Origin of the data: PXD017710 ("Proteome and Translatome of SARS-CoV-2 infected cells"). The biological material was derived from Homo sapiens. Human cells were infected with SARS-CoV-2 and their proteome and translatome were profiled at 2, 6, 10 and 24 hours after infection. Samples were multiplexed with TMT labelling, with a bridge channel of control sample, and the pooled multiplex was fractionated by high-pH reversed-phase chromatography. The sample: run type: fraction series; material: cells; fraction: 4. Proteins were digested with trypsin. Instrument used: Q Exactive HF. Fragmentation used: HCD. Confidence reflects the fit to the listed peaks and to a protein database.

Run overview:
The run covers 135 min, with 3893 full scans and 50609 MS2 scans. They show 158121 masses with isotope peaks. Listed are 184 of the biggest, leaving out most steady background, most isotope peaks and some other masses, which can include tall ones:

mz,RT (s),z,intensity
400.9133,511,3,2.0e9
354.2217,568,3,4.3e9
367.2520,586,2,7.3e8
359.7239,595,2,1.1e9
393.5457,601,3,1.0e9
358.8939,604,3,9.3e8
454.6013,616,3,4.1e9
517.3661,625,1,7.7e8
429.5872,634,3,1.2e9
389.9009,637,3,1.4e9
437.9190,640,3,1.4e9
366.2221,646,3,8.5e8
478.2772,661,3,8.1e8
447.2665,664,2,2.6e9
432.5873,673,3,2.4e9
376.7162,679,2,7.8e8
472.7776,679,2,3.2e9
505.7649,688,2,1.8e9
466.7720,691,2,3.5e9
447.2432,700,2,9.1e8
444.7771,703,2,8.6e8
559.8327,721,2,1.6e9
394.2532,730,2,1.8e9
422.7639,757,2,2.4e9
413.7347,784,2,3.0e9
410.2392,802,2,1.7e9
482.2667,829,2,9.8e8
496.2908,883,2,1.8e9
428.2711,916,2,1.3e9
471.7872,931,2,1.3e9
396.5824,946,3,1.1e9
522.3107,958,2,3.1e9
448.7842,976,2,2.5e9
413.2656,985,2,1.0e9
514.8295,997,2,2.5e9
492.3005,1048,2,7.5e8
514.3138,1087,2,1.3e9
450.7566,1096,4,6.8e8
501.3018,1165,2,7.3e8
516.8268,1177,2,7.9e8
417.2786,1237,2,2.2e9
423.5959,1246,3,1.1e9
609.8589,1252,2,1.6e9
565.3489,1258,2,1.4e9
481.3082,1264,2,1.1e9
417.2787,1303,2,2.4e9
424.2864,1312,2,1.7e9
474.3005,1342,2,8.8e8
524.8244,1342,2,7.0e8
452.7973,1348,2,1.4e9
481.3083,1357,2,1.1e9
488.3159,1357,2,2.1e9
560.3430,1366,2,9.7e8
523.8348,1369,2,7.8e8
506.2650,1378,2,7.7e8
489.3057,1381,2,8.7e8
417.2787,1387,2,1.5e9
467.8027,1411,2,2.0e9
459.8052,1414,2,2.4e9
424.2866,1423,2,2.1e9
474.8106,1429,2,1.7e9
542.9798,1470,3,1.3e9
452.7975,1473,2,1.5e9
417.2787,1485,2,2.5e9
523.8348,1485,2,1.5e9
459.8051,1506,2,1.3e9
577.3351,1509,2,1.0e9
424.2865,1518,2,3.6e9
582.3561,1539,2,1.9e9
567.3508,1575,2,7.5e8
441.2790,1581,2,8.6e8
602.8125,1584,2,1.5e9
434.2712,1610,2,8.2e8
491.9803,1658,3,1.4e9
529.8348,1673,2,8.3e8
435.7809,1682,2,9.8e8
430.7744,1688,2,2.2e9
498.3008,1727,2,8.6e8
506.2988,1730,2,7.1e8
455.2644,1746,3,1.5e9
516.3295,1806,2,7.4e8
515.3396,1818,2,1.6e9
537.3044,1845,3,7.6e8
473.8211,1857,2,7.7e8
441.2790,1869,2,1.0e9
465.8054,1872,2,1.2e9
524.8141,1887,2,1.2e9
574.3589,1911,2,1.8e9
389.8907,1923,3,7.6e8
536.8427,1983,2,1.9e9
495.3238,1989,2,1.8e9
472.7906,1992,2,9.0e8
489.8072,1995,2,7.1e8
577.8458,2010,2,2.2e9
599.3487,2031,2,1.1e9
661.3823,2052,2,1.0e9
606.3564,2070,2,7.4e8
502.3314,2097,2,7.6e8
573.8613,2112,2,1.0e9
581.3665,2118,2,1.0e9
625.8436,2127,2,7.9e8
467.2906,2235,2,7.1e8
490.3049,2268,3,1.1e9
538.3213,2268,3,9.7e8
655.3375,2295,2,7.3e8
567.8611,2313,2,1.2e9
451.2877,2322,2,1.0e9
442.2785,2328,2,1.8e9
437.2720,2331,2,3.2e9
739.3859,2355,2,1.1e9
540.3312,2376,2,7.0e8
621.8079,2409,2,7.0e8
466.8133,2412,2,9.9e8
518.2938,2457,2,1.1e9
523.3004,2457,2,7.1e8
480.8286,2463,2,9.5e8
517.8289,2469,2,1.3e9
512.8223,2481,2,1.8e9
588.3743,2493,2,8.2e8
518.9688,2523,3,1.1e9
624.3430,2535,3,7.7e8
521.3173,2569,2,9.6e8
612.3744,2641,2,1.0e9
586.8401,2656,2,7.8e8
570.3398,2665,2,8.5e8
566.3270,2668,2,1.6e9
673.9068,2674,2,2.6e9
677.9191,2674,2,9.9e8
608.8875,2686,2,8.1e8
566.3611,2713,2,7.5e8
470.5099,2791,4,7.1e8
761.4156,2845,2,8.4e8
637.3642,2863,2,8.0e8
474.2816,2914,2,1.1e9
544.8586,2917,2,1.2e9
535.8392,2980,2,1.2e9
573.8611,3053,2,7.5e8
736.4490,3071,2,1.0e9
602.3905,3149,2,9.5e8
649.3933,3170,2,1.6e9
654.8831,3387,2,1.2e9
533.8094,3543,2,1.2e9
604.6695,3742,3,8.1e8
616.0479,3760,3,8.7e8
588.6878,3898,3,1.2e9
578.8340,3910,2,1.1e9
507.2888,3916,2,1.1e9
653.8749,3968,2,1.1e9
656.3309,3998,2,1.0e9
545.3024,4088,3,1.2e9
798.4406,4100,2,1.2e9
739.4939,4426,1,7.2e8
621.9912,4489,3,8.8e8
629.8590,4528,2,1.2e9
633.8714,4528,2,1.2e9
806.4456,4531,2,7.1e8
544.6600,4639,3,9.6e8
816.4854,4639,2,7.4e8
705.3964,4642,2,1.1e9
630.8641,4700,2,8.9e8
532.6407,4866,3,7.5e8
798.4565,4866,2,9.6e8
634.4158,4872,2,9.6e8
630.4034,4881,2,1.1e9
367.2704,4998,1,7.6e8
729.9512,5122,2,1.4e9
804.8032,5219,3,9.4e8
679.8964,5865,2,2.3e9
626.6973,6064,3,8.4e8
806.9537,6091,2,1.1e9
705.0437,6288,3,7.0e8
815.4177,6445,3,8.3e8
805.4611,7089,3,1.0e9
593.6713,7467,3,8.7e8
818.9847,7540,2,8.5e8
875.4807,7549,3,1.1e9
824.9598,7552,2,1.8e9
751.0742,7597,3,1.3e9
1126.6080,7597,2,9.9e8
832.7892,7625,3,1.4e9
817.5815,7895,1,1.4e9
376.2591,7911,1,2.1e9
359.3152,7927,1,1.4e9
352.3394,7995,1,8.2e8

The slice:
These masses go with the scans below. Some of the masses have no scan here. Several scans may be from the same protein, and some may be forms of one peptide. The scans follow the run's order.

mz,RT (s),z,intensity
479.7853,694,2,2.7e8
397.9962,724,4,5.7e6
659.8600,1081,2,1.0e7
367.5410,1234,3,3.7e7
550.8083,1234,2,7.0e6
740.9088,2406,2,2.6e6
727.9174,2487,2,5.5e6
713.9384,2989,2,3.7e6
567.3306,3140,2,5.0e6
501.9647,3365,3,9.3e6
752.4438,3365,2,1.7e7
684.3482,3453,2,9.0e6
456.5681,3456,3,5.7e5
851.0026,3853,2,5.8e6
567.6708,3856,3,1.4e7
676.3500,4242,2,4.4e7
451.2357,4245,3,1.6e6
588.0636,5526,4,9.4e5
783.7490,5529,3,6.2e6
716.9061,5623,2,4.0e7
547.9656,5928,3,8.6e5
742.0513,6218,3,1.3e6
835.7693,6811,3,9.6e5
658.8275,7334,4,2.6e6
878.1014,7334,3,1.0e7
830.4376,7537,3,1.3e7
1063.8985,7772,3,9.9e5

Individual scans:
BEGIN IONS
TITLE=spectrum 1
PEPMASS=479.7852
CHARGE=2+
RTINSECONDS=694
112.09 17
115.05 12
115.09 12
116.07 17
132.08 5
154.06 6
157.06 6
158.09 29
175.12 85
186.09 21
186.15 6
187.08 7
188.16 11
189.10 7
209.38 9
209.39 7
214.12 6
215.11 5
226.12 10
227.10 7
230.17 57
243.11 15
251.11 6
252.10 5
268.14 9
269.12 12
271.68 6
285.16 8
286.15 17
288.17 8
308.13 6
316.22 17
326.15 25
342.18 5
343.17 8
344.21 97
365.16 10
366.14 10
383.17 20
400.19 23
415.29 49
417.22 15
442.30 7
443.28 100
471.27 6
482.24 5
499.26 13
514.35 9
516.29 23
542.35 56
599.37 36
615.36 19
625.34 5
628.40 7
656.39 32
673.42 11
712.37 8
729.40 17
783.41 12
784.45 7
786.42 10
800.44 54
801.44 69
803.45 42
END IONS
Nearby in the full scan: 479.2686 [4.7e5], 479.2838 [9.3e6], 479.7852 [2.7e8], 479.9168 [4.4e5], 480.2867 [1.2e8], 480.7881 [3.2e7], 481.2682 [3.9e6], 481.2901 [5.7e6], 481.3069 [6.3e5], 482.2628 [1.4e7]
Shortlist:
1. (tmt)-NVVGGQR [99%]
Assignments: 443.28 -> b2; 344.21 -> b1; 175.12 -> y1; 230.17 -> whole tag; 542.35 -> b3; 415.29 -> a2; 599.37 -> b4; 656.39 -> b5; 158.09 -> y1-NH3; 516.29 -> y5; 400.19 -> y4-NH3; 186.09 -> internal-GQ; 615.36 -> y6; 112.09 -> imm(R-NH3); 286.15 -> y2-NH3; 316.22 -> a1; 417.22 -> y4; 243.11 -> internal-GGQ; 499.26 -> y5-NH3; 115.05 -> internal-GG; 514.35 -> a3; 343.17 -> y3-NH3; 628.40 -> a5; 784.45 -> b6; 471.27 -> prec-NH3 2+; 214.12 -> internal-VGG; 342.18 -> internal-VGGQ

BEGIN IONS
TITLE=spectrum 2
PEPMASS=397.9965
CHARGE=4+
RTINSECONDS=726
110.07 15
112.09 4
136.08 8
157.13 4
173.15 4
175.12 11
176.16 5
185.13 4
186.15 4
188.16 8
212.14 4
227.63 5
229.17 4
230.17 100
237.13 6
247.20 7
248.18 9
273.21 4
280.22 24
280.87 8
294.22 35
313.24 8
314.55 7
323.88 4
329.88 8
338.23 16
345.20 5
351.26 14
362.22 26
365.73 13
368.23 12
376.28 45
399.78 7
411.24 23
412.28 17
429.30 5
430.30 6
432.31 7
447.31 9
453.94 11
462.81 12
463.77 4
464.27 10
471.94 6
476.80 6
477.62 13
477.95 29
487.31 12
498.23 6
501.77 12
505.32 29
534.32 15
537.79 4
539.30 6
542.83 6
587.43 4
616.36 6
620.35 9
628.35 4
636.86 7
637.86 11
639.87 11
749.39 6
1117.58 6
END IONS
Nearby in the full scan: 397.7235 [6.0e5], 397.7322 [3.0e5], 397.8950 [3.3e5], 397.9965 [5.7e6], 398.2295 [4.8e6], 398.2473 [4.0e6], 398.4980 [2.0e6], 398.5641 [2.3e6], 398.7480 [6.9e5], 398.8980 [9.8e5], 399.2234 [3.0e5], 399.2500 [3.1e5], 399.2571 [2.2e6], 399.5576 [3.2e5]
Shortlist:
1. (tmt)-K(tmt)PREDEK(tmt) [98%]
Assignments: 230.17 -> whole tag; 376.28 -> y1; 294.22 -> b1 2+; 505.32 -> y2; 362.22 -> b5 3+; 412.28 -> b3-NH3 2+; 534.32 -> b5-NH3 2+; 487.31 -> y2-H2O; 501.77 -> y6 2+; 620.35 -> y3; 280.87 -> b3 3+; 476.80 -> b4-NH3 2+; 542.83 -> b5 2+; 498.23 -> internal-PRED; 749.39 -> y4; 112.09 -> imm(R-NH3); 323.88 -> b4 3+; 587.43 -> b1

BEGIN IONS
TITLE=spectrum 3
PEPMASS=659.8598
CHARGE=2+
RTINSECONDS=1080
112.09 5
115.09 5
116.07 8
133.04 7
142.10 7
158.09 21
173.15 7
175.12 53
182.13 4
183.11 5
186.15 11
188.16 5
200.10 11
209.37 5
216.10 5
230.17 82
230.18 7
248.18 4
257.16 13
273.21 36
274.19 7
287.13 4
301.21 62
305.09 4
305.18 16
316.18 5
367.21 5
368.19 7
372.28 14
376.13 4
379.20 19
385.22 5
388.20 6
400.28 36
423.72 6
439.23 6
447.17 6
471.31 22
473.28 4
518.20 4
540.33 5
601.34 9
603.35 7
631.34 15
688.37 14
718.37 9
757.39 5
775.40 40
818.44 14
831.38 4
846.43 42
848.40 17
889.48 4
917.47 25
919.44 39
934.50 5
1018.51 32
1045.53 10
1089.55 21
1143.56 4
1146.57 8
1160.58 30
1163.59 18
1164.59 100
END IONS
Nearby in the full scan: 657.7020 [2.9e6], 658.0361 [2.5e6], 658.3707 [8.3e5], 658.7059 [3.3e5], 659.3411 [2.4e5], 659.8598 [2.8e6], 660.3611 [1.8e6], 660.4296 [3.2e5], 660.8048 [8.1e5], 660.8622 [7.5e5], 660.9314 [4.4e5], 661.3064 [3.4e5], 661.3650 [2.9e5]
Shortlist:
1. (tmt)-AVAC(cam)SGAAQVR [99%]
Assignments: 230.17 -> whole tag; 301.21 -> b1; 175.12 -> y1; 846.43 -> b7; 775.40 -> b6; 919.44 -> y9; 400.28 -> b2; 273.21 -> a1; 1018.51 -> y10; 917.47 -> b8; 471.31 -> b3; 158.09 -> y1-NH3; 848.40 -> y8; 631.34 -> b4; 688.37 -> y7; 818.44 -> a7; 372.28 -> a2; 257.16 -> y2-NH3; 200.10 -> internal-AQ; 1045.53 -> b9; 718.37 -> b5; 601.34 -> y6; 603.35 -> a4; 133.04 -> imm(C(cam)); 274.19 -> y2; 757.39 -> b6-H2O; 112.09 -> imm(R-NH3); 385.22 -> y3-NH3; 216.10 -> internal-SGA; 473.28 -> y4; 376.13 -> internal-AC(cam)SG; 287.13 -> internal-SGAA; 889.48 -> a8; 305.09 -> internal-C(cam)SG; 831.38 -> y8-NH3

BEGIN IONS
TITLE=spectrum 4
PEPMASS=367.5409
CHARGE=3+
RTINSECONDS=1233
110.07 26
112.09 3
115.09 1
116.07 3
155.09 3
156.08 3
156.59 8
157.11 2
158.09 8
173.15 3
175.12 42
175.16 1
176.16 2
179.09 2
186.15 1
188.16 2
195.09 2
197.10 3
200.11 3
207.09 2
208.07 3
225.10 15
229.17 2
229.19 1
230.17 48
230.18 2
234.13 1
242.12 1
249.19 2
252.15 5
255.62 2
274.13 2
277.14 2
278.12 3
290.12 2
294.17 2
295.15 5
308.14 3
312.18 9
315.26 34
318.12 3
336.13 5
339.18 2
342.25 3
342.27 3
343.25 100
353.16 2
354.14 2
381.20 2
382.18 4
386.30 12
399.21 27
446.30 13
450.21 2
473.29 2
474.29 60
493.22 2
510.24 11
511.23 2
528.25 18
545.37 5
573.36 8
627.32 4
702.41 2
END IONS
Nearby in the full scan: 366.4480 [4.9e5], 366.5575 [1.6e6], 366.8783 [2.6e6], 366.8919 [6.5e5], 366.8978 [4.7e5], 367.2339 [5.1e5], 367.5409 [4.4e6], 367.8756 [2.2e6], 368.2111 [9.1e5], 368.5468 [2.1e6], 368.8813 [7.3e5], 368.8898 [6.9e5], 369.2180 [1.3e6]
Shortlist:
1. (tmt)-LMVESHR [99%]
Assignments: 343.25 -> b1; 474.29 -> b2; 230.17 -> whole tag; 175.12 -> y1; 315.26 -> a1; 399.21 -> y3; 110.07 -> imm(H); 528.25 -> y4; 225.10 -> internal-SH; 446.30 -> a2; 510.24 -> y4-H2O; 312.18 -> y2; 158.09 -> y1-NH3; 156.59 -> y2 2+; 573.36 -> b3; 295.15 -> y2-NH3; 336.13 -> internal-ESH-H2O; 545.37 -> a3; 627.32 -> y5; 382.18 -> y3-NH3; 197.10 -> internal-SH-CO; 112.09 -> imm(R-NH3); 200.11 -> y3 2+; 354.14 -> internal-ESH; 207.09 -> internal-SH-H2O; 157.11 -> y1-H2O; 255.62 -> y4-H2O 2+; 381.20 -> y3-H2O; 294.17 -> y2-H2O; 702.41 -> b4; 511.23 -> y4-NH3

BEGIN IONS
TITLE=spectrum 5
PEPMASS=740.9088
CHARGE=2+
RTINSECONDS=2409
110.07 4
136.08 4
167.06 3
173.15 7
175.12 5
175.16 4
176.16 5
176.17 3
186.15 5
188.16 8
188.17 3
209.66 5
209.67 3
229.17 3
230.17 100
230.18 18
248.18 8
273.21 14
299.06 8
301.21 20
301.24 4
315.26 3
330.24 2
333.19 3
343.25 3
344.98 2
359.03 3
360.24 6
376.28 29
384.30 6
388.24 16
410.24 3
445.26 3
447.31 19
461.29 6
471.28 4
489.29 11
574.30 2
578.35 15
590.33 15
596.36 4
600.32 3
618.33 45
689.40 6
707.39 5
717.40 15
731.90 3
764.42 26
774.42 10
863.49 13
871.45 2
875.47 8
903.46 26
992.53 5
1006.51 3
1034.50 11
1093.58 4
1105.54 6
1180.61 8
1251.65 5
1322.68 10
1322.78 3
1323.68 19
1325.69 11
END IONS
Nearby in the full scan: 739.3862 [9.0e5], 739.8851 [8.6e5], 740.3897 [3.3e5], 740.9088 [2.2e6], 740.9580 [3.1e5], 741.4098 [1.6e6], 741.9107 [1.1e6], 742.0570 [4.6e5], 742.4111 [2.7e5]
Shortlist:
1. (tmt)-ASTEVGEMAK(tmt) [99%]
Assignments: 230.17 -> whole tag; 618.33 -> b4; 376.28 -> y1; 764.42 -> y5; 903.46 -> b7; 301.21 -> b1; 447.31 -> y2; 388.24 -> b2; 578.35 -> y3; 590.33 -> a4; 717.40 -> b5; 273.21 -> a1; 863.49 -> y6; 1034.50 -> b8; 489.29 -> b3; 774.42 -> b6; 875.47 -> a7; 1180.61 -> y9; 360.24 -> a2; 461.29 -> a3; 1105.54 -> b9; 689.40 -> a5; 992.53 -> y7; 707.39 -> y4; 1093.58 -> y8; 471.28 -> b3-H2O; 731.90 -> prec-H2O 2+; 1006.51 -> a8; 600.32 -> b4-H2O

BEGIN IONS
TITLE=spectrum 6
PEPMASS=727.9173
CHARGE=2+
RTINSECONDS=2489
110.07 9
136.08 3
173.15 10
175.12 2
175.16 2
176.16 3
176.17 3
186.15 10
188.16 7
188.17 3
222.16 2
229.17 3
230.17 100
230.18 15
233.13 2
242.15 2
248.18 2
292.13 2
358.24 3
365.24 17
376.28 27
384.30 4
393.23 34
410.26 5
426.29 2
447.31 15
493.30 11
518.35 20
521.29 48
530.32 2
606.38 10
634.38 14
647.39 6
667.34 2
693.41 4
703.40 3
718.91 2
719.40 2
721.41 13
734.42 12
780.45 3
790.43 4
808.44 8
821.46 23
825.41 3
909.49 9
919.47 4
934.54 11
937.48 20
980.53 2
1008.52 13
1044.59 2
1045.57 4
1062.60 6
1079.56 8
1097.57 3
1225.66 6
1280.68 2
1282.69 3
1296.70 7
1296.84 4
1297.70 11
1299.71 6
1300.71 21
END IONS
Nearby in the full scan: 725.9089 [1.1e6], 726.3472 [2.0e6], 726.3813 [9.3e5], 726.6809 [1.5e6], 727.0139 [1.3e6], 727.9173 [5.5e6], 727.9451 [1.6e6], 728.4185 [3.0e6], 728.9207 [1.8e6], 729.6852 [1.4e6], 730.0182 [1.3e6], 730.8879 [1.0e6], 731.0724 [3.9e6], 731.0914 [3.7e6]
Shortlist:
1. (tmt)-YQLSSEAAK(tmt) [99%]
Assignments: 230.17 -> whole tag; 521.29 -> b2; 393.23 -> b1; 376.28 -> y1; 821.46 -> y6; 518.35 -> y3; 937.48 -> b6; 365.24 -> a1; 447.31 -> y2; 634.38 -> b3; 1008.52 -> b7; 721.41 -> b4; 734.42 -> y5; 934.54 -> y7; 493.30 -> a2; 606.38 -> a3; 909.49 -> a6; 808.44 -> b5; 1079.56 -> b8; 647.39 -> y4; 1062.60 -> y8; 790.43 -> b5-H2O; 1045.57 -> y8-NH3; 919.47 -> b6-H2O; 693.41 -> a4; 136.08 -> imm(Y); 703.40 -> b4-H2O; 780.45 -> a5; 719.40 -> prec-NH3 2+; 242.15 -> internal-QL; 1044.59 -> y8-H2O; 980.53 -> a7; 718.91 -> prec-H2O 2+

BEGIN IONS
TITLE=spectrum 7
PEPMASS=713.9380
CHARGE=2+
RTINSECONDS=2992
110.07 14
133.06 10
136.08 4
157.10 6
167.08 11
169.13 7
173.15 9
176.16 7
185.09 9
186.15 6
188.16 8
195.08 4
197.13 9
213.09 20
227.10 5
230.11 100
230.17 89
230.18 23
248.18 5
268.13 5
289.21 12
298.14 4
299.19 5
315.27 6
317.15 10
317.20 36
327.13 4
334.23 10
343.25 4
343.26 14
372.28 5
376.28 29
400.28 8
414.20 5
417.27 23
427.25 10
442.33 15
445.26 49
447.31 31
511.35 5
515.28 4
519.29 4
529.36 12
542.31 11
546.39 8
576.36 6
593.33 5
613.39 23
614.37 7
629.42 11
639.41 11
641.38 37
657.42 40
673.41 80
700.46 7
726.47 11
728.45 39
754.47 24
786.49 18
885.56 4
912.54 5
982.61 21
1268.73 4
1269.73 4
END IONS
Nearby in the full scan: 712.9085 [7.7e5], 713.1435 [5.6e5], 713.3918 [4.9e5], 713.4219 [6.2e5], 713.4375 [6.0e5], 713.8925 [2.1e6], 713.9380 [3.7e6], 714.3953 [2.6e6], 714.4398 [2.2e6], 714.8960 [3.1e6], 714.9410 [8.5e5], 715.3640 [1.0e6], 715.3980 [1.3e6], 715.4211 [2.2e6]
Shortlist:
1. (tmt)-SQPVLPEAK(tmt) [99%]
Assignments: 230.17 -> whole tag; 673.41 -> y4; 445.26 -> b2; 641.38 -> b4; 317.20 -> b1; 447.31 -> y2; 376.28 -> y1; 754.47 -> b5; 417.27 -> a2; 613.39 -> a4; 982.61 -> y7; 786.49 -> y5; 289.21 -> a1; 542.31 -> b3; 726.47 -> a5; 427.25 -> b2-H2O; 576.36 -> y3; 885.56 -> y6; 298.14 -> internal-PEA

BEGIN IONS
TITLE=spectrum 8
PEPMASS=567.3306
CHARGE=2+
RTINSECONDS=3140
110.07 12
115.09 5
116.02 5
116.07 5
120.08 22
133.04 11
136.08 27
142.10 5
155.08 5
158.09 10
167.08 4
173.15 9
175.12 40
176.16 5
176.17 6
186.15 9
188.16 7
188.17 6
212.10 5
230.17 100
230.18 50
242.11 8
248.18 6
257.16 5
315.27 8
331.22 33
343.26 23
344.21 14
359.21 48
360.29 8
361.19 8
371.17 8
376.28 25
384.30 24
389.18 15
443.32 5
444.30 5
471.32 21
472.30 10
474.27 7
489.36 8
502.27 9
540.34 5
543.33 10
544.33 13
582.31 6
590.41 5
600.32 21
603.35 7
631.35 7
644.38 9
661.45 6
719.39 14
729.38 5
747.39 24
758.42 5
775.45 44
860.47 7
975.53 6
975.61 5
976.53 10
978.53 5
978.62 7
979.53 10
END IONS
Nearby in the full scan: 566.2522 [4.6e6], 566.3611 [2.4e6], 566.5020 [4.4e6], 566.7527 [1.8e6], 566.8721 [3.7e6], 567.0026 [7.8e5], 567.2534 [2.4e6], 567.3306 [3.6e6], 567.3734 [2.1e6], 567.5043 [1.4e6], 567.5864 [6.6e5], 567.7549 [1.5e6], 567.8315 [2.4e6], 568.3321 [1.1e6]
Shortlist:
1. (tmt)-EPGSFIVR [99%]
Assignments: 230.17 -> whole tag; 359.21 -> b1; 775.45 -> y7; 175.12 -> y1; 331.22 -> a1; 747.39 -> b5; 120.08 -> imm(F); 600.32 -> b4; 389.18 -> internal-PGSF; 719.39 -> a5; 158.09 -> y1-NH3; 502.27 -> internal-PGSFI; 242.11 -> internal-PGS; 860.47 -> b6; 582.31 -> b4-H2O; 257.16 -> y2-NH3; 758.42 -> y7-NH3; 729.38 -> b5-H2O

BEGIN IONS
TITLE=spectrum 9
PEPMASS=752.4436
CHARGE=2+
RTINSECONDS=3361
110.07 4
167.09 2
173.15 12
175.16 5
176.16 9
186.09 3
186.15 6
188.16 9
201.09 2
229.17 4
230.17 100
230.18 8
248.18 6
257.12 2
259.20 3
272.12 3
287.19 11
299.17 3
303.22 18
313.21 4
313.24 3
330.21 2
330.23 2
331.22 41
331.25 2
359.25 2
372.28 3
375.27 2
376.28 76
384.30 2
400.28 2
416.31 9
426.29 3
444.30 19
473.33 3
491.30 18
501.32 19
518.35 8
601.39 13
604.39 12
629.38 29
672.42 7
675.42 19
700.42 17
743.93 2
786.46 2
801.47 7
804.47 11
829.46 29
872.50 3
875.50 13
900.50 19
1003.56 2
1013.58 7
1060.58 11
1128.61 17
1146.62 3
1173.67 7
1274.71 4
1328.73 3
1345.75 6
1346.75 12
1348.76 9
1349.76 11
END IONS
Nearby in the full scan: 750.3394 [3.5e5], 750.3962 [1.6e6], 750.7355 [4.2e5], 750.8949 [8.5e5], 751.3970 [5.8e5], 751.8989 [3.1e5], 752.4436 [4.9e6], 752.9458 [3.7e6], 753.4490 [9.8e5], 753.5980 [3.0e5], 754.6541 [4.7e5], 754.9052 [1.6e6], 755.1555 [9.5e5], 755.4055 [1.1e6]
Shortlist:
1. (tmt)-TLGQAEALDK(tmt) [99%]
Assignments: 230.17 -> whole tag; 376.28 -> y1; 331.22 -> b1; 629.38 -> b4; 829.46 -> b6; 444.30 -> b2; 675.42 -> y4; 900.50 -> b7; 501.32 -> b3; 303.22 -> a1; 491.30 -> y2; 700.42 -> b5; 1128.61 -> b9; 601.39 -> a4; 875.50 -> y6; 604.39 -> y3; 1060.58 -> y8; 804.47 -> y5; 416.31 -> a2; 1013.58 -> b8; 672.42 -> a5; 1173.67 -> y9; 801.47 -> a6; 872.50 -> a7; 426.29 -> b2-H2O; 186.09 -> internal-GQ; 272.12 -> internal-AEA; 299.17 -> internal-LGQ; 473.33 -> a3; 359.25 -> y1-NH3; 743.93 -> prec-NH3 2+; 786.46 -> y5-H2O; 1003.56 -> y7; 201.09 -> internal-AE; 257.12 -> internal-GQA

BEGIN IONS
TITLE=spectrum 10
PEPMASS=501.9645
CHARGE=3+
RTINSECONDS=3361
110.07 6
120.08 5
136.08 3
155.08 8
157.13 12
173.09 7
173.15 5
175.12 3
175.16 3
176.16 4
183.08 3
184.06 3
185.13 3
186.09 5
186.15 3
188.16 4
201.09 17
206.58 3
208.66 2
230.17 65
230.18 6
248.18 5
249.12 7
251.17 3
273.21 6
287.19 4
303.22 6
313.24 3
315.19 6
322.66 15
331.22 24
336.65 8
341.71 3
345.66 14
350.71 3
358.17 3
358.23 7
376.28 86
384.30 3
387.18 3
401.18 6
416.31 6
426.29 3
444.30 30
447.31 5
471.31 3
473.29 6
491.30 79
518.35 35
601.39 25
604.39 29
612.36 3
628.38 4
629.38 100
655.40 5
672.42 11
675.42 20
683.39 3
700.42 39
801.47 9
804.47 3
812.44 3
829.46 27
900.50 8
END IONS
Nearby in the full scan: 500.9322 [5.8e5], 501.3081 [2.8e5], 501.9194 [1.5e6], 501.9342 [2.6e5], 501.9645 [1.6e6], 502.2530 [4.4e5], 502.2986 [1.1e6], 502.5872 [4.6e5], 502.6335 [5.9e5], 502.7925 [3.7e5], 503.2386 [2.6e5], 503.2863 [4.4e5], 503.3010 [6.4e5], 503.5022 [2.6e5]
The same neutral mass as scan 9, in a different charge state and at about the same time. Shared peaks include that scan's b5, b6, b7, y1, y2, y3, y4 and y5.
Shortlist:
1. (tmt)-TLGQAEALDK(tmt) [99%]
Assignments: 629.38 -> b4; 376.28 -> y1; 491.30 -> y2; 230.17 -> whole tag; 700.42 -> b5; 444.30 -> b2; 604.39 -> y3; 829.46 -> b6; 601.39 -> a4; 331.22 -> b1; 675.42 -> y4; 201.09 -> internal-AE; 157.13 -> internal-AL-CO; 672.42 -> a5; 801.47 -> a6; 900.50 -> b7; 173.09 -> internal-AE-CO; 416.31 -> a2; 473.29 -> y2-H2O; 303.22 -> a1; 186.09 -> internal-GQ; 812.44 -> b6-NH3; 183.08 -> internal-AE-H2O; 683.39 -> b5-NH3; 426.29 -> b2-H2O; 804.47 -> y5; 612.36 -> b4-NH3; 185.13 -> internal-AL

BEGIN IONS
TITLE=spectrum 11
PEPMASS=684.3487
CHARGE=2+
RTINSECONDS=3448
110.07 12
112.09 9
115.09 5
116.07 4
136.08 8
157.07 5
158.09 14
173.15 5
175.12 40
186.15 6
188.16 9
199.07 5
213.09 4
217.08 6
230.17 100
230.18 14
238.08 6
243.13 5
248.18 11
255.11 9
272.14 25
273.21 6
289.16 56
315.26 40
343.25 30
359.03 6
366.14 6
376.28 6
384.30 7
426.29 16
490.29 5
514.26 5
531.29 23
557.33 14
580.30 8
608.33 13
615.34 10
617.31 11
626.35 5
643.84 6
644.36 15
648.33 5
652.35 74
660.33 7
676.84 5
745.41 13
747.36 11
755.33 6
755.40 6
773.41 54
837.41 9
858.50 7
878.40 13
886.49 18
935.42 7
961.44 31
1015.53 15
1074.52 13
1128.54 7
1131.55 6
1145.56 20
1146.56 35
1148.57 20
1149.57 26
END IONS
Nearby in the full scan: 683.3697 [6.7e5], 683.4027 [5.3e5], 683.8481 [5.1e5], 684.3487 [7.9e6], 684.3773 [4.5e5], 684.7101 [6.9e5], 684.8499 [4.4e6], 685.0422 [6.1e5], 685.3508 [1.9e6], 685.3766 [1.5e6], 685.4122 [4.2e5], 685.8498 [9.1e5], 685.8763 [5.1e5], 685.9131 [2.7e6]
Shortlist:
1. (tmt)-LM(ox)MSELENR [99%]
Assignments: 230.17 -> whole tag; 652.35 -> prec-CH4SO 2+; 289.16 -> y2; 773.41 -> b5-CH4SO; 175.12 -> y1; 315.26 -> a1; 961.44 -> y8-CH4SO; 343.25 -> b1; 272.14 -> y2-NH3; 531.29 -> y4; 886.49 -> b6-CH4SO; 426.29 -> b2-CH4SO; 644.36 -> b4-CH4SO; 1015.53 -> b7-CH4SO; 158.09 -> y1-NH3; 557.33 -> b3-CH4SO; 878.40 -> y7; 747.36 -> y6; 112.09 -> imm(R-NH3); 837.41 -> b5; 660.33 -> y5; 490.29 -> b2; 514.26 -> y4-NH3

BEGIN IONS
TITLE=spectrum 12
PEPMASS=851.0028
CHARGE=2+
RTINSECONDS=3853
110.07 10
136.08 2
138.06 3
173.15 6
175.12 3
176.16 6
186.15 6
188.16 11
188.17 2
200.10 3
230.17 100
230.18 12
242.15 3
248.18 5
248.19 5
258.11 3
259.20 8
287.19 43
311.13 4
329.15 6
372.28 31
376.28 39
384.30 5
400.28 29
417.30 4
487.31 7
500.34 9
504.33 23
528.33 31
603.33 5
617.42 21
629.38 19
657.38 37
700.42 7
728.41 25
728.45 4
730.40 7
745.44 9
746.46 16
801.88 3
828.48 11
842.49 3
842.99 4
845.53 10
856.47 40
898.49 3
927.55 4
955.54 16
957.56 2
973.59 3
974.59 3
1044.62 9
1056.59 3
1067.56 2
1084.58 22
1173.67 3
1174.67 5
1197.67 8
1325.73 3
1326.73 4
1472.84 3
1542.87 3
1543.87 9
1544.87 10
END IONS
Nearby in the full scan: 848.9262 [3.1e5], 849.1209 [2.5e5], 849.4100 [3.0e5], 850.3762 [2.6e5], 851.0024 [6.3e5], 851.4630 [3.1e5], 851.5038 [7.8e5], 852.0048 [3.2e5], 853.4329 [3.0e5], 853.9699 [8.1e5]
Shortlist:
1. (tmt)-GIQEAQVELQK(tmt) [99%]
Assignments: 230.17 -> whole tag; 287.19 -> b1; 856.47 -> b6; 376.28 -> y1; 657.38 -> b4; 528.33 -> b3; 372.28 -> a2; 400.28 -> b2; 728.41 -> b5; 504.33 -> y2; 1084.58 -> b8; 617.42 -> y3; 629.38 -> a4; 955.54 -> b7; 746.46 -> y4; 828.48 -> a6; 845.53 -> y5; 1044.62 -> y7; 500.34 -> a3; 259.20 -> a1; 1197.67 -> b9; 700.42 -> a5; 487.31 -> y2-NH3; 329.15 -> internal-QEA; 1326.73 -> b10 13C; 927.55 -> a7; 728.45 -> y4-H2O; 311.13 -> internal-QEA-H2O; 1325.73 -> b10; 200.10 -> internal-AQ; 974.59 -> y6 13C; 973.59 -> y6; 1056.59 -> a8; 842.49 -> prec-NH3 2+; 242.15 -> internal-IQ; 1173.67 -> y8; 258.11 -> internal-QE; 1067.56 -> b8-NH3

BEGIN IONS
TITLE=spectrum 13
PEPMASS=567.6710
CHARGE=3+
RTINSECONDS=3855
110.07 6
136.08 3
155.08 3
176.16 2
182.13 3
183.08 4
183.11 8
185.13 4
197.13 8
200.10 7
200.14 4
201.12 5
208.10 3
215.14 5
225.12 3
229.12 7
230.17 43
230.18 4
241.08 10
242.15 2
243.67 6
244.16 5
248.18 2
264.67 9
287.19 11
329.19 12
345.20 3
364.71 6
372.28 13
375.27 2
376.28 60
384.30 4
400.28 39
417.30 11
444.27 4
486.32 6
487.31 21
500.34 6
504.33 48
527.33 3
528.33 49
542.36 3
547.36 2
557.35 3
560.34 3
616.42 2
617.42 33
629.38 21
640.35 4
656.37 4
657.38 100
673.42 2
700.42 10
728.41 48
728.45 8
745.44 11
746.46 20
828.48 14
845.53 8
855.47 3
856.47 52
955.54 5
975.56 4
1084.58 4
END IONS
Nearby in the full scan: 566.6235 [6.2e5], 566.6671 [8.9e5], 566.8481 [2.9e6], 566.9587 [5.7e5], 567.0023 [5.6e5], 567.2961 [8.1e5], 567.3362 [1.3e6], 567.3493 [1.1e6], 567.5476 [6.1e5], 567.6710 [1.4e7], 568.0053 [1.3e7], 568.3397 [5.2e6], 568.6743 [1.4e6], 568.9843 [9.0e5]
The same neutral mass as scan 12, at another charge and at about the same time. The peaks in common include scan 12's b6, b7, b8, y1, y2, y3, y4 and y5.
Shortlist:
1. (tmt)-GIQEAQVELQK(tmt) [99%]
Assignments: 657.38 -> b4; 376.28 -> y1; 856.47 -> b6; 528.33 -> b3; 504.33 -> y2; 728.41 -> b5; 230.17 -> whole tag; 400.28 -> b2; 617.42 -> y3; 487.31 -> y2-NH3; 629.38 -> a4; 746.46 -> y4; 828.48 -> a6; 372.28 -> a2; 287.19 -> b1; 700.42 -> a5; 845.53 -> y5; 728.45 -> y4-H2O; 200.10 -> internal-AQ; 229.12 -> internal-VE; 486.32 -> y2-H2O; 500.34 -> a3; 244.16 -> y2-NH3 2+; 955.54 -> b7; 201.12 -> internal-VE-CO; 640.35 -> b4-NH3; 1084.58 -> b8; 242.15 -> internal-IQ

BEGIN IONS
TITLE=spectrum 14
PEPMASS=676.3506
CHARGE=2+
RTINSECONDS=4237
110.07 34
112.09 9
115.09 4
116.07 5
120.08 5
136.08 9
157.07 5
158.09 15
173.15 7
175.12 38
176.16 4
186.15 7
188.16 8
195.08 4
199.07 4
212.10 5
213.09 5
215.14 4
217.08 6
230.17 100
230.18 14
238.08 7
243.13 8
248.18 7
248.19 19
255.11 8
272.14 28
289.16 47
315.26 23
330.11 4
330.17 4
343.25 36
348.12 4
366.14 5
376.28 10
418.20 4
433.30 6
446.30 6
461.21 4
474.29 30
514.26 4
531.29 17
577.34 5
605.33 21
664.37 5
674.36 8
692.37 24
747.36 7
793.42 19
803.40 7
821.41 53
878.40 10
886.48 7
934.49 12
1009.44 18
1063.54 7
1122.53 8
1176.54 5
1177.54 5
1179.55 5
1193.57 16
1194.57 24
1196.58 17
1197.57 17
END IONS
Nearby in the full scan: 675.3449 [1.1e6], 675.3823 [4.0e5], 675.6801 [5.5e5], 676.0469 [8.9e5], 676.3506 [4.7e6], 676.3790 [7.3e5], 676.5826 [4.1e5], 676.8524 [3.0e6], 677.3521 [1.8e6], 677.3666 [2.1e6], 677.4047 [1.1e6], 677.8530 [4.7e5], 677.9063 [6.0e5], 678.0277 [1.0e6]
Relative to scan 11, the neutral mass is about 16.00 Da lighter. Recurring here: scan 11's b1, y1, y2, y4, y6 and y7. Shifted by that mass: scan 11's b2 to 474.29, b5 to 821.41.
Shortlist:
1. (tmt)-LMMSELENR [99%]
Assignments: 230.17 -> whole tag; 821.41 -> b5; 289.16 -> y2; 175.12 -> y1; 343.25 -> b1; 474.29 -> b2; 272.14 -> y2-NH3; 692.37 -> b4; 315.26 -> a1; 605.33 -> b3; 793.42 -> a5; 1009.44 -> y8; 531.29 -> y4; 158.09 -> y1-NH3; 934.49 -> b6; 878.40 -> y7; 112.09 -> imm(R-NH3); 674.36 -> b4-H2O; 243.13 -> internal-EL; 803.40 -> b5-H2O; 1063.54 -> b7; 747.36 -> y6; 217.08 -> internal-SE; 446.30 -> a2; 577.34 -> a3; 664.37 -> a4; 514.26 -> y4-NH3; 348.12 -> internal-MSE; 330.11 -> internal-MSE-H2O; 330.17 -> internal-SEL; 199.07 -> internal-SE-H2O; 215.14 -> internal-EL-CO; 461.21 -> internal-MSEL; 418.20 -> y3

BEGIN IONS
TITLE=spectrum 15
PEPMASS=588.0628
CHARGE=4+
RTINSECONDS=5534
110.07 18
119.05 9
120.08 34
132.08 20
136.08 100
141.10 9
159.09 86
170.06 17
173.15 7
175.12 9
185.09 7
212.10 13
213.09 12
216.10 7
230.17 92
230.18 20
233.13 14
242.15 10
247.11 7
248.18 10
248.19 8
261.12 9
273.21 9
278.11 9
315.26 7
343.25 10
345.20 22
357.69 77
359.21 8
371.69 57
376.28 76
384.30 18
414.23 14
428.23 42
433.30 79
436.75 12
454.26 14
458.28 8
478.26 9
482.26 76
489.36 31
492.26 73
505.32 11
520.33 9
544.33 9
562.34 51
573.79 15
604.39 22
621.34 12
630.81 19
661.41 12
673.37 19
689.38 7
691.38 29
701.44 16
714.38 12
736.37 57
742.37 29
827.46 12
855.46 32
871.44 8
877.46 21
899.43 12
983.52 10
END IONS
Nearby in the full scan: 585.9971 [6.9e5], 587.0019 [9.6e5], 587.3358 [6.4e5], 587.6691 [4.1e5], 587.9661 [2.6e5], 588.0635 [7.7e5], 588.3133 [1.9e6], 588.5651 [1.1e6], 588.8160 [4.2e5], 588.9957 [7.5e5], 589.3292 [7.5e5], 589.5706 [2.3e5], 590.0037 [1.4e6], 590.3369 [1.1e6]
Shortlist:
1. (tmt)-DHPYIQYNVLWEEGK(tmt) [99%]
Assignments: 136.08 -> imm(Y); 230.17 -> whole tag; 159.09 -> imm(W); 433.30 -> y2; 482.26 -> b2; 376.28 -> y1; 492.26 -> b6 2+; 371.69 -> b4 2+; 562.34 -> y3; 428.23 -> b5 2+; 855.46 -> b5; 742.37 -> b4; 691.38 -> y4; 345.20 -> b1; 877.46 -> y5; 630.81 -> b8 2+; 673.37 -> y4-H2O; 110.07 -> imm(H); 573.79 -> b7 2+; 233.13 -> internal-PY-CO; 454.26 -> a2; 714.38 -> a4; 827.46 -> a5; 242.15 -> internal-IQ; 983.52 -> b6; 544.33 -> y3-H2O; 278.11 -> internal-YN; 261.12 -> internal-PY

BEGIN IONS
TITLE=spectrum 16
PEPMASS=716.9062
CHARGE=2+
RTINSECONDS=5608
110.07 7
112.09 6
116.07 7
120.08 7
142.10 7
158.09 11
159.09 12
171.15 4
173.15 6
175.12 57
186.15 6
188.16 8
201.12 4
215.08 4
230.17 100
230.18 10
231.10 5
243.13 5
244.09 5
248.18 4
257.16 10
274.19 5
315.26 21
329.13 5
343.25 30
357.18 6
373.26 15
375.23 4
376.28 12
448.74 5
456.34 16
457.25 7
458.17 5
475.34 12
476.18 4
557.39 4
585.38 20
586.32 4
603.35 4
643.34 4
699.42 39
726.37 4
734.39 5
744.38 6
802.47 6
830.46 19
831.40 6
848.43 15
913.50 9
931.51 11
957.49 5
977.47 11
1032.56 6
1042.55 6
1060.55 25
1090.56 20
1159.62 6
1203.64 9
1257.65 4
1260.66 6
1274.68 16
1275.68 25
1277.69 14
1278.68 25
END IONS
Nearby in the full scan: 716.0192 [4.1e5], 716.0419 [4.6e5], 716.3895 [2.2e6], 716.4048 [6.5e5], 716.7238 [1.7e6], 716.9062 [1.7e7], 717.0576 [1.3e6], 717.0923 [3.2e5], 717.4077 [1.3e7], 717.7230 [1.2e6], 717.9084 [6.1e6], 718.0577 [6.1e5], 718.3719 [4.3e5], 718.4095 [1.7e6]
Shortlist:
1. (tmt)-LLENMTEVVR [99%]
Assignments: 230.17 -> whole tag; 175.12 -> y1; 699.42 -> b4; 343.25 -> b1; 1060.55 -> b7; 315.26 -> a1; 1090.56 -> y9; 585.38 -> b3; 830.46 -> b5; 456.34 -> b2; 848.43 -> y7; 373.26 -> y3; 158.09 -> y1-NH3; 931.51 -> b6; 977.47 -> y8; 257.16 -> y2-NH3; 913.50 -> b6-H2O; 1159.62 -> b8; 802.47 -> a5; 1032.56 -> a7; 357.18 -> internal-LEN; 831.40 -> y7-NH3; 1042.55 -> b7-H2O; 112.09 -> imm(R-NH3); 231.10 -> internal-TE; 274.19 -> y2; 243.13 -> internal-LE; 734.39 -> y6; 244.09 -> internal-EN; 557.39 -> a3; 603.35 -> y5; 586.32 -> y5-NH3; 476.18 -> internal-ENMT

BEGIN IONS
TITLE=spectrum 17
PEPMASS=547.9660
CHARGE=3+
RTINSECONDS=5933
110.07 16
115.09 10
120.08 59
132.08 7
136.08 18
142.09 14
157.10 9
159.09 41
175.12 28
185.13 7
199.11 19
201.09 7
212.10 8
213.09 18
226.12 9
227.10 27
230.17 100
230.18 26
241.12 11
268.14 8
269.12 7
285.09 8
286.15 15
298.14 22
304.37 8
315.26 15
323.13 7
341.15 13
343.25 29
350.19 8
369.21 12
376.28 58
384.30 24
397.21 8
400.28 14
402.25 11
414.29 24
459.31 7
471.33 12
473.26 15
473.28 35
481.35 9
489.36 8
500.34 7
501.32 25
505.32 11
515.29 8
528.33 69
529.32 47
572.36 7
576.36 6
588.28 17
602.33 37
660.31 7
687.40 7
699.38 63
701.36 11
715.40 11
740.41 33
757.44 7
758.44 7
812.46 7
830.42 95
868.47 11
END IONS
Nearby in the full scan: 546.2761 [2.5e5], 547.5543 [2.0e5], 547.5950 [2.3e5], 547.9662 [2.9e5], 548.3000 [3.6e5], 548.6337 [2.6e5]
Shortlist:
1. (tmt)-LGEWDLPEAVQR [99%]
Assignments: 230.17 -> whole tag; 830.42 -> b5; 699.38 -> y6; 529.32 -> b3; 159.09 -> imm(W); 602.33 -> y5; 473.28 -> y4; 343.25 -> b1; 175.12 -> y1; 501.32 -> a3; 298.14 -> internal-PEA; 286.15 -> y2-NH3; 315.26 -> a1; 400.28 -> b2; 715.40 -> b4; 402.25 -> y3; 350.19 -> y6 2+; 397.21 -> internal-PEAV; 687.40 -> a4; 812.46 -> y7

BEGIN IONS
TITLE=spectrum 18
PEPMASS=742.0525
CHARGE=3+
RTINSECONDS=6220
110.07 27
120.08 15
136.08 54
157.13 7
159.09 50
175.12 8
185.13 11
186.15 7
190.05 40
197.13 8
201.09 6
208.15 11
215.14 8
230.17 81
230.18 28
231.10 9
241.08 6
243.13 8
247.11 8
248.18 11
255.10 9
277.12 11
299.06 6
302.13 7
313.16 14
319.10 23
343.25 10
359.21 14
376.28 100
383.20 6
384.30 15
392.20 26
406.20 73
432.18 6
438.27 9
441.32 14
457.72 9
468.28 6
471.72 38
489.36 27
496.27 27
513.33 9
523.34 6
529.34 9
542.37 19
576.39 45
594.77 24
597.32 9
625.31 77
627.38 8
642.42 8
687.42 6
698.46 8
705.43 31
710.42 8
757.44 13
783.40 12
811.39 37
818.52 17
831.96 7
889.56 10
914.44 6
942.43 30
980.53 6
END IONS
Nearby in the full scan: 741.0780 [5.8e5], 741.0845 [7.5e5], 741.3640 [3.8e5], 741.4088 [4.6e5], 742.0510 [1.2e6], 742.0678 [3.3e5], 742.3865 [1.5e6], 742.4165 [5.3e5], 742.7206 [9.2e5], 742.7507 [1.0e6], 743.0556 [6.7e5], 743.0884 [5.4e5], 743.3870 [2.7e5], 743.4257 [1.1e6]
Shortlist:
1. (tmt)-EHEWMYTEALESLK(tmt) [99%]
Assignments: 376.28 -> y1; 230.17 -> whole tag; 625.31 -> b3; 406.20 -> b4 2+; 136.08 -> imm(Y); 159.09 -> imm(W); 576.39 -> y3; 471.72 -> b5 2+; 811.39 -> b4; 705.43 -> y4; 942.43 -> b5; 496.27 -> b2; 489.36 -> y2; 110.07 -> imm(H); 594.77 -> b7-H2O 2+; 818.52 -> y5; 313.16 -> b3 2+; 359.21 -> b1; 783.40 -> a4; 185.13 -> internal-AL; 889.56 -> y6; 597.32 -> a3; 231.10 -> internal-TE; 215.14 -> internal-LE-CO; 243.13 -> internal-LE; 302.13 -> internal-TEA; 157.13 -> internal-AL-CO; 687.42 -> y4-H2O; 914.44 -> a5; 468.28 -> a2; 201.09 -> internal-EA

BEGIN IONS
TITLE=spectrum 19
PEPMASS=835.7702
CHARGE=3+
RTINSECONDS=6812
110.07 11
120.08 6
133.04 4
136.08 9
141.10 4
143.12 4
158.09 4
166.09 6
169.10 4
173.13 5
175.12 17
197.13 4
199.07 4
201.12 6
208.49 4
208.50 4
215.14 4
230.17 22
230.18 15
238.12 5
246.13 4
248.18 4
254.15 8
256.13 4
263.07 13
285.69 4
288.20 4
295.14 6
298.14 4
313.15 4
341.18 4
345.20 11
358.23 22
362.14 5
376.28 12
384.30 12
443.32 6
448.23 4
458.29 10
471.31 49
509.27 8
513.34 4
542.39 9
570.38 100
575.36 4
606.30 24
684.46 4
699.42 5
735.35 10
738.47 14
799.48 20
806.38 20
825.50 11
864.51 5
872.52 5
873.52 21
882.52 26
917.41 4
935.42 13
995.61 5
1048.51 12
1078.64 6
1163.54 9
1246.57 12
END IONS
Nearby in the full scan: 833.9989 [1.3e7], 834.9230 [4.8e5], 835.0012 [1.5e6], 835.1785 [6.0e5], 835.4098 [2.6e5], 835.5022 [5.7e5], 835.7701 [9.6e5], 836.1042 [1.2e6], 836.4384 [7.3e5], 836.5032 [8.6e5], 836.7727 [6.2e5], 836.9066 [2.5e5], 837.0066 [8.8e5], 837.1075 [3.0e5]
Shortlist:
1. (tmt)-QLVPASGLTVM(ox)DLEAEGTC(cam)LR [99%]
Assignments: 570.38 -> b3; 471.31 -> b2; 882.52 -> b7; 606.30 -> y5; 358.23 -> b1; 230.17 -> whole tag; 806.38 -> y7; 175.12 -> y1; 738.47 -> b5; 935.42 -> y8; 263.07 -> internal-M(ox)D; 1048.51 -> y9; 1246.57 -> y11-CH4SO; 825.50 -> b6; 735.35 -> y6; 542.39 -> a3; 1163.54 -> y10; 295.14 -> y5-NH3 2+; 443.32 -> a2; 201.12 -> internal-TV; 1078.64 -> b9-H2O; 362.14 -> internal-VM(ox)D; 995.61 -> b8; 173.13 -> internal-TV-CO; 238.12 -> internal-PAS-H2O; 864.51 -> b7-H2O; 917.41 -> y8-H2O; 256.13 -> internal-PAS; 448.23 -> y3; 197.13 -> internal-VP; 158.09 -> y1-NH3; 169.10 -> internal-PA; 288.20 -> y2; 141.10 -> internal-PA-CO; 133.04 -> imm(C(cam)); 215.14 -> internal-LT; 313.15 -> internal-PASG

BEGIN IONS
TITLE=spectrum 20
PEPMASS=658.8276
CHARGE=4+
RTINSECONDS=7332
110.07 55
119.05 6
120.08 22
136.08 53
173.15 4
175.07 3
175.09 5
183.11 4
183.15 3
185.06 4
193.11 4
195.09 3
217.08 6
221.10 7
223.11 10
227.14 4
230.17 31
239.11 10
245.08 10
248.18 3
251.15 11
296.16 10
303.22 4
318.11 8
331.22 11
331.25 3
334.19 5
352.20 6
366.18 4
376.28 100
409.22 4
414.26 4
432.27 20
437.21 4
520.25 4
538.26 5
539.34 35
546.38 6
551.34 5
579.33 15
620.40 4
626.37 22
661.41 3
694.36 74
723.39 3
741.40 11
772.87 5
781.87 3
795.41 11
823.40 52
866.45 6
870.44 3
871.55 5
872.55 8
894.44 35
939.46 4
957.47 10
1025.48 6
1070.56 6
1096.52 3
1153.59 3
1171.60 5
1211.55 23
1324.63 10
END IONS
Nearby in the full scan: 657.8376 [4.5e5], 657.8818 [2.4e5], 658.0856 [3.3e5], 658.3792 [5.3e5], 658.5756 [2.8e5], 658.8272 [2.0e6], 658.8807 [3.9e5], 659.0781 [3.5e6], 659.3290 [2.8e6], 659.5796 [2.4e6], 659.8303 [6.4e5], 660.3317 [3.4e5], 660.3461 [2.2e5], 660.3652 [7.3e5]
Shortlist:
1. (tmt)-TTFDEAMADLHTLSEDSYK(tmt) [99%]
Assignments: 376.28 -> y1; 694.36 -> b4; 110.07 -> imm(H); 136.08 -> imm(Y); 823.40 -> b5; 894.44 -> b6; 539.34 -> y2; 230.17 -> whole tag; 1211.55 -> b9; 120.08 -> imm(F); 626.37 -> y3; 432.27 -> b2; 579.33 -> b3; 795.41 -> y12-H2O 2+; 741.40 -> y4; 331.22 -> b1; 251.15 -> internal-LH; 239.11 -> internal-HT; 957.47 -> y6; 245.08 -> internal-DE; 1324.63 -> b10; 318.11 -> internal-MAD; 221.10 -> internal-HT-H2O; 352.20 -> internal-LHT; 1025.48 -> b7; 217.08 -> internal-SE; 866.45 -> a6; 1070.56 -> y7; 772.87 -> b12-H2O 2+; 1171.60 -> y8; 551.34 -> a3; 334.19 -> internal-LHT-H2O; 366.18 -> internal-DLH; 939.46 -> y6-H2O; 303.22 -> a1; 437.21 -> internal-ADLH; 414.26 -> b2-H2O; 781.87 -> b12 2+; 1096.52 -> b8; 870.44 -> y5; 1153.59 -> y8-H2O; 723.39 -> y4-H2O

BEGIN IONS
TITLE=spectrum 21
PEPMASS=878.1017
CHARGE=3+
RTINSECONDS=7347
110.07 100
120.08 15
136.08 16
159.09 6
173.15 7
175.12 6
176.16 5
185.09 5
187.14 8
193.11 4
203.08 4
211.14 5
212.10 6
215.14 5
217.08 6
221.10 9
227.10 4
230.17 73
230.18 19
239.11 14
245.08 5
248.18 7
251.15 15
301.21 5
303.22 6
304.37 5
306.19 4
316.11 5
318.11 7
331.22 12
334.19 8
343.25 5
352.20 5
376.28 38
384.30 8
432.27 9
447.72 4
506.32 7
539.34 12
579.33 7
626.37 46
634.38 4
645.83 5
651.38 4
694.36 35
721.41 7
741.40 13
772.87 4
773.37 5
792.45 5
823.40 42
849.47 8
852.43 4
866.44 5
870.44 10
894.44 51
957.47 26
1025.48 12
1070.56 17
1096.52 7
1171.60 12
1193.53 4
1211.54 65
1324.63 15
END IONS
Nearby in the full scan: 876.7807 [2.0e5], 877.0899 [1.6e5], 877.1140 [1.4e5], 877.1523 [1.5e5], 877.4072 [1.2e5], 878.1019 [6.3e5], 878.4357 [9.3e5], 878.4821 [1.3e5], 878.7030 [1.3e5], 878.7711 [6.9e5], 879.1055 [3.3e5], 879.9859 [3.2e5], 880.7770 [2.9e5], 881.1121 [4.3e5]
The same neutral mass as scan 20, in a different charge state and at about the same time. The peaks in common include that scan's y1, y2, y3, y4, y5, y6, y7 and y8.
Shortlist:
1. (tmt)-TTFDEAMADLHTLSEDSYK(tmt) [99%]
Assignments: 110.07 -> imm(H); 230.17 -> whole tag; 1211.54 -> b9; 894.44 -> b6; 626.37 -> y3; 823.40 -> b5; 376.28 -> y1; 694.36 -> b4; 957.47 -> y6; 1070.56 -> y7; 136.08 -> imm(Y); 120.08 -> imm(F); 1324.63 -> b10; 251.15 -> internal-LH; 239.11 -> internal-HT; 741.40 -> y4; 331.22 -> b1; 1025.48 -> b7; 1171.60 -> y8; 539.34 -> y2; 870.44 -> y5; 432.27 -> b2; 221.10 -> internal-HT-H2O; 187.14 -> internal-TL-CO; 334.19 -> internal-LHT-H2O; 1096.52 -> b8; 318.11 -> internal-MAD; 579.33 -> b3; 303.22 -> a1; 217.08 -> internal-SE; 645.83 -> y9-H2O 2+; 866.44 -> a6; 352.20 -> internal-LHT; 245.08 -> internal-DE; 215.14 -> internal-TL; 773.37 -> b12-H2O 2+ 13C; 316.11 -> internal-DEA; 203.08 -> internal-AM; 1193.53 -> b9-H2O; 852.43 -> y5-H2O; 772.87 -> b12-H2O 2+

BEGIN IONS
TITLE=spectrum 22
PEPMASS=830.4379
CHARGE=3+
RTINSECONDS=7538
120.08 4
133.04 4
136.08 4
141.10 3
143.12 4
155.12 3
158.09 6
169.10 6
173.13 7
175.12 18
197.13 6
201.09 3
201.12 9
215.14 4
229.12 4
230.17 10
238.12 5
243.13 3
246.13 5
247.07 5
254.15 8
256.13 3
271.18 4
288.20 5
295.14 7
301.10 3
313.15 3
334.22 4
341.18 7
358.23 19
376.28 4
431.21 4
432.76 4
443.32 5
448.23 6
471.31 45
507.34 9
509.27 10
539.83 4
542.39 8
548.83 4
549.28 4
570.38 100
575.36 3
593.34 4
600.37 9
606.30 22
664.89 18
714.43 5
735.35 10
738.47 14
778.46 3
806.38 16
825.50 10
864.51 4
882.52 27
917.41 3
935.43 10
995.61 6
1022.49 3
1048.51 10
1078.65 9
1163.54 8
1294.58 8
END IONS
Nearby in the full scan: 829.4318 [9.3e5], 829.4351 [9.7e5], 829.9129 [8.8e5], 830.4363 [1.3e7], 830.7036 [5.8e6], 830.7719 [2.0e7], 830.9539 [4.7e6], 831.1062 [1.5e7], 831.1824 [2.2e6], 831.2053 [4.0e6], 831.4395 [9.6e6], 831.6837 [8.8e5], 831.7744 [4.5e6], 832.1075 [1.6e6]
Relative to scan 19, this peptide measures about 16.00 Da lighter. Shared peaks include scan 19's y2, y3, y5, y6, y7, y8, y9 and y10.
Shortlist:
1. (tmt)-QLVPASGLTVMDLEAEGTC(cam)LR [99%]
Assignments: 570.38 -> b3; 471.31 -> b2; 882.52 -> b7; 606.30 -> y5; 358.23 -> b1; 175.12 -> y1; 806.38 -> y7; 738.47 -> b5; 1048.51 -> y9; 935.43 -> y8; 825.50 -> b6; 230.17 -> whole tag; 735.35 -> y6; 201.12 -> internal-TV; 1078.65 -> b9-H2O; 542.39 -> a3; 1163.54 -> y10; 1294.58 -> y11; 173.13 -> internal-TV-CO; 295.14 -> y5-NH3 2+; 197.13 -> internal-VP; 995.61 -> b8; 448.23 -> y3; 169.10 -> internal-PA; 158.09 -> y1-NH3; 238.12 -> internal-PAS-H2O; 247.07 -> internal-MD; 443.32 -> a2; 288.20 -> y2; 133.04 -> imm(C(cam)); 549.28 -> y4; 864.51 -> b7-H2O; 229.12 -> internal-DL; 215.14 -> internal-LT; 431.21 -> y3-NH3; 271.18 -> y2-NH3; 243.13 -> internal-LE; 917.41 -> y8-H2O; 313.15 -> internal-PASG; 141.10 -> internal-PA-CO; 201.09 -> internal-EA; 256.13 -> internal-PAS

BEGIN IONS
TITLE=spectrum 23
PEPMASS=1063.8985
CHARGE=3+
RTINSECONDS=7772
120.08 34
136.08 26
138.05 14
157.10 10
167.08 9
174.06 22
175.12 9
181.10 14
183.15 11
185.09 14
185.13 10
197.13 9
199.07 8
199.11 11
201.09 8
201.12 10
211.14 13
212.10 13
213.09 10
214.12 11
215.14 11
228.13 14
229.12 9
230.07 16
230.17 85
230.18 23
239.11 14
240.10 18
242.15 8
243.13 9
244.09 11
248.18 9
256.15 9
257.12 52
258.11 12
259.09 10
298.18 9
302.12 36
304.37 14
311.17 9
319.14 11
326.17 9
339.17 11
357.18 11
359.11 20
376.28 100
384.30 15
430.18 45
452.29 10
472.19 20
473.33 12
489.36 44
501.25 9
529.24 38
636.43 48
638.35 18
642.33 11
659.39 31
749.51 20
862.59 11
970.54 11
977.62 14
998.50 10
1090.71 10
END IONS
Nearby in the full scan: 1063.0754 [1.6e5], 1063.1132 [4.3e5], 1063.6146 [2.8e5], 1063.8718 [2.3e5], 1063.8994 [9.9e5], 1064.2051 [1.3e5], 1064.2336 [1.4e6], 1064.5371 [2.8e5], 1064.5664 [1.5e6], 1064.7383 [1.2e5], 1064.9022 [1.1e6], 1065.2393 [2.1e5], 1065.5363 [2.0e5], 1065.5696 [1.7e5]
Shortlist:
1. (ac)-MQQVLENLTELPSSTGAEEIDLIFLK(tmt) [99%]
Assignments: 376.28 -> y1; 230.17 -> whole tag; 636.43 -> y3; 430.18 -> b3; 489.36 -> y2; 529.24 -> b4; 302.12 -> b2; 120.08 -> imm(F); 174.06 -> b1; 749.51 -> y4; 240.10 -> internal-GAE-H2O; 977.62 -> y6; 258.11 -> internal-GAE; 862.59 -> y5; 642.33 -> b5; 357.18 -> internal-LEN; 339.17 -> internal-LEN-H2O; 1090.71 -> y7; 998.50 -> b8; 501.25 -> a4; 298.18 -> internal-LPS

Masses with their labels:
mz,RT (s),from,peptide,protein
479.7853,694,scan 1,(tmt)-NVVGGQR,SFN
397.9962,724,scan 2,(tmt)-K(tmt)PREDEK(tmt),PALS2
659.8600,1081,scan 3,(tmt)-AVAC(cam)SGAAQVR,SYMPK
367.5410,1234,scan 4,(tmt)-LMVESHR,GALK1
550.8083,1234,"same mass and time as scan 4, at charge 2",(tmt)-LMVESHR,GALK1
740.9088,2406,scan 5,(tmt)-ASTEVGEMAK(tmt),AK4
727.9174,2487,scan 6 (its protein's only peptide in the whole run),(tmt)-YQLSSEAAK(tmt),VPS45 (rests on one peptide)
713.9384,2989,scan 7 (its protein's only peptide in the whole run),(tmt)-SQPVLPEAK(tmt),CHD2 (rests on one peptide)
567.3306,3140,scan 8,(tmt)-EPGSFIVR,TNS3
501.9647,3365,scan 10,(tmt)-TLGQAEALDK(tmt),AK4
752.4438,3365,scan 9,(tmt)-TLGQAEALDK(tmt),AK4
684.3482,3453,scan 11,(tmt)-LM(ox)MSELENR,AK4
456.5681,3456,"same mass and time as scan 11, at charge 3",(tmt)-LM(ox)MSELENR,AK4
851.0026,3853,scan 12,(tmt)-GIQEAQVELQK(tmt),PDXDC1
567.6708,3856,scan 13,(tmt)-GIQEAQVELQK(tmt),PDXDC1
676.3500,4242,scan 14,(tmt)-LMMSELENR,AK4
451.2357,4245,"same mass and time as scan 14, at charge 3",(tmt)-LMMSELENR,AK4
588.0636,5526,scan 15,(tmt)-DHPYIQYNVLWEEGK(tmt),SYMPK
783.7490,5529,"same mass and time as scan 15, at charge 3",(tmt)-DHPYIQYNVLWEEGK(tmt),SYMPK
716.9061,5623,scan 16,(tmt)-LLENMTEVVR,PDXDC1
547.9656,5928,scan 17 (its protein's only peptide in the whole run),(tmt)-LGEWDLPEAVQR,TARS2 (rests on one peptide)
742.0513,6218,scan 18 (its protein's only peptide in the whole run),(tmt)-EHEWMYTEALESLK(tmt),SMARCAD1 (rests on one peptide)
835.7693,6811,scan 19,(tmt)-QLVPASGLTVM(ox)DLEAEGTC(cam)LR,PDXDC1 (or a close relative)
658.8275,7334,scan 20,(tmt)-TTFDEAMADLHTLSEDSYK(tmt),SFN
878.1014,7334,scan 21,(tmt)-TTFDEAMADLHTLSEDSYK(tmt),SFN
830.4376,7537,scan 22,(tmt)-QLVPASGLTVMDLEAEGTC(cam)LR,PDXDC1 (or a close relative)
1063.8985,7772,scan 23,(ac)-MQQVLENLTELPSSTGAEEIDLIFLK(tmt),PALS2

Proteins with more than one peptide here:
- Scans 1, 20 and 21: 2 peptides of 14-3-3 protein sigma (SFN, P31947). These scans cover residues 50-56 and 196-214 of its 248 residues.
- Scans 2 and 23: 2 peptides of Protein PALS2 (PALS2, Q9NZW5). These scans cover residues 1-26 and 376-382 of its 540 residues.
- Scans 3 and 15: 2 peptides of Symplekin (SYMPK, Q92797). These scans cover residues 219-233 and 575-585 of its 1274 residues.
- Scans 5, 9, 10, 11 and 14: 3 peptides of Adenylate kinase 4, mitochondrial (AK4, P27144). These scans cover residues 46-55, 72-80 and 93-102 of its 223 residues.
- Scans 12, 13, 16, 19 and 22: 3 peptides of Pyridoxal-dependent decarboxylase domain-containing protein 1 (PDXDC1, Q6P996). These scans cover residues 438-458, 605-614 and 616-626 of its 788 residues. 1 of the peptides could also come from a close relative.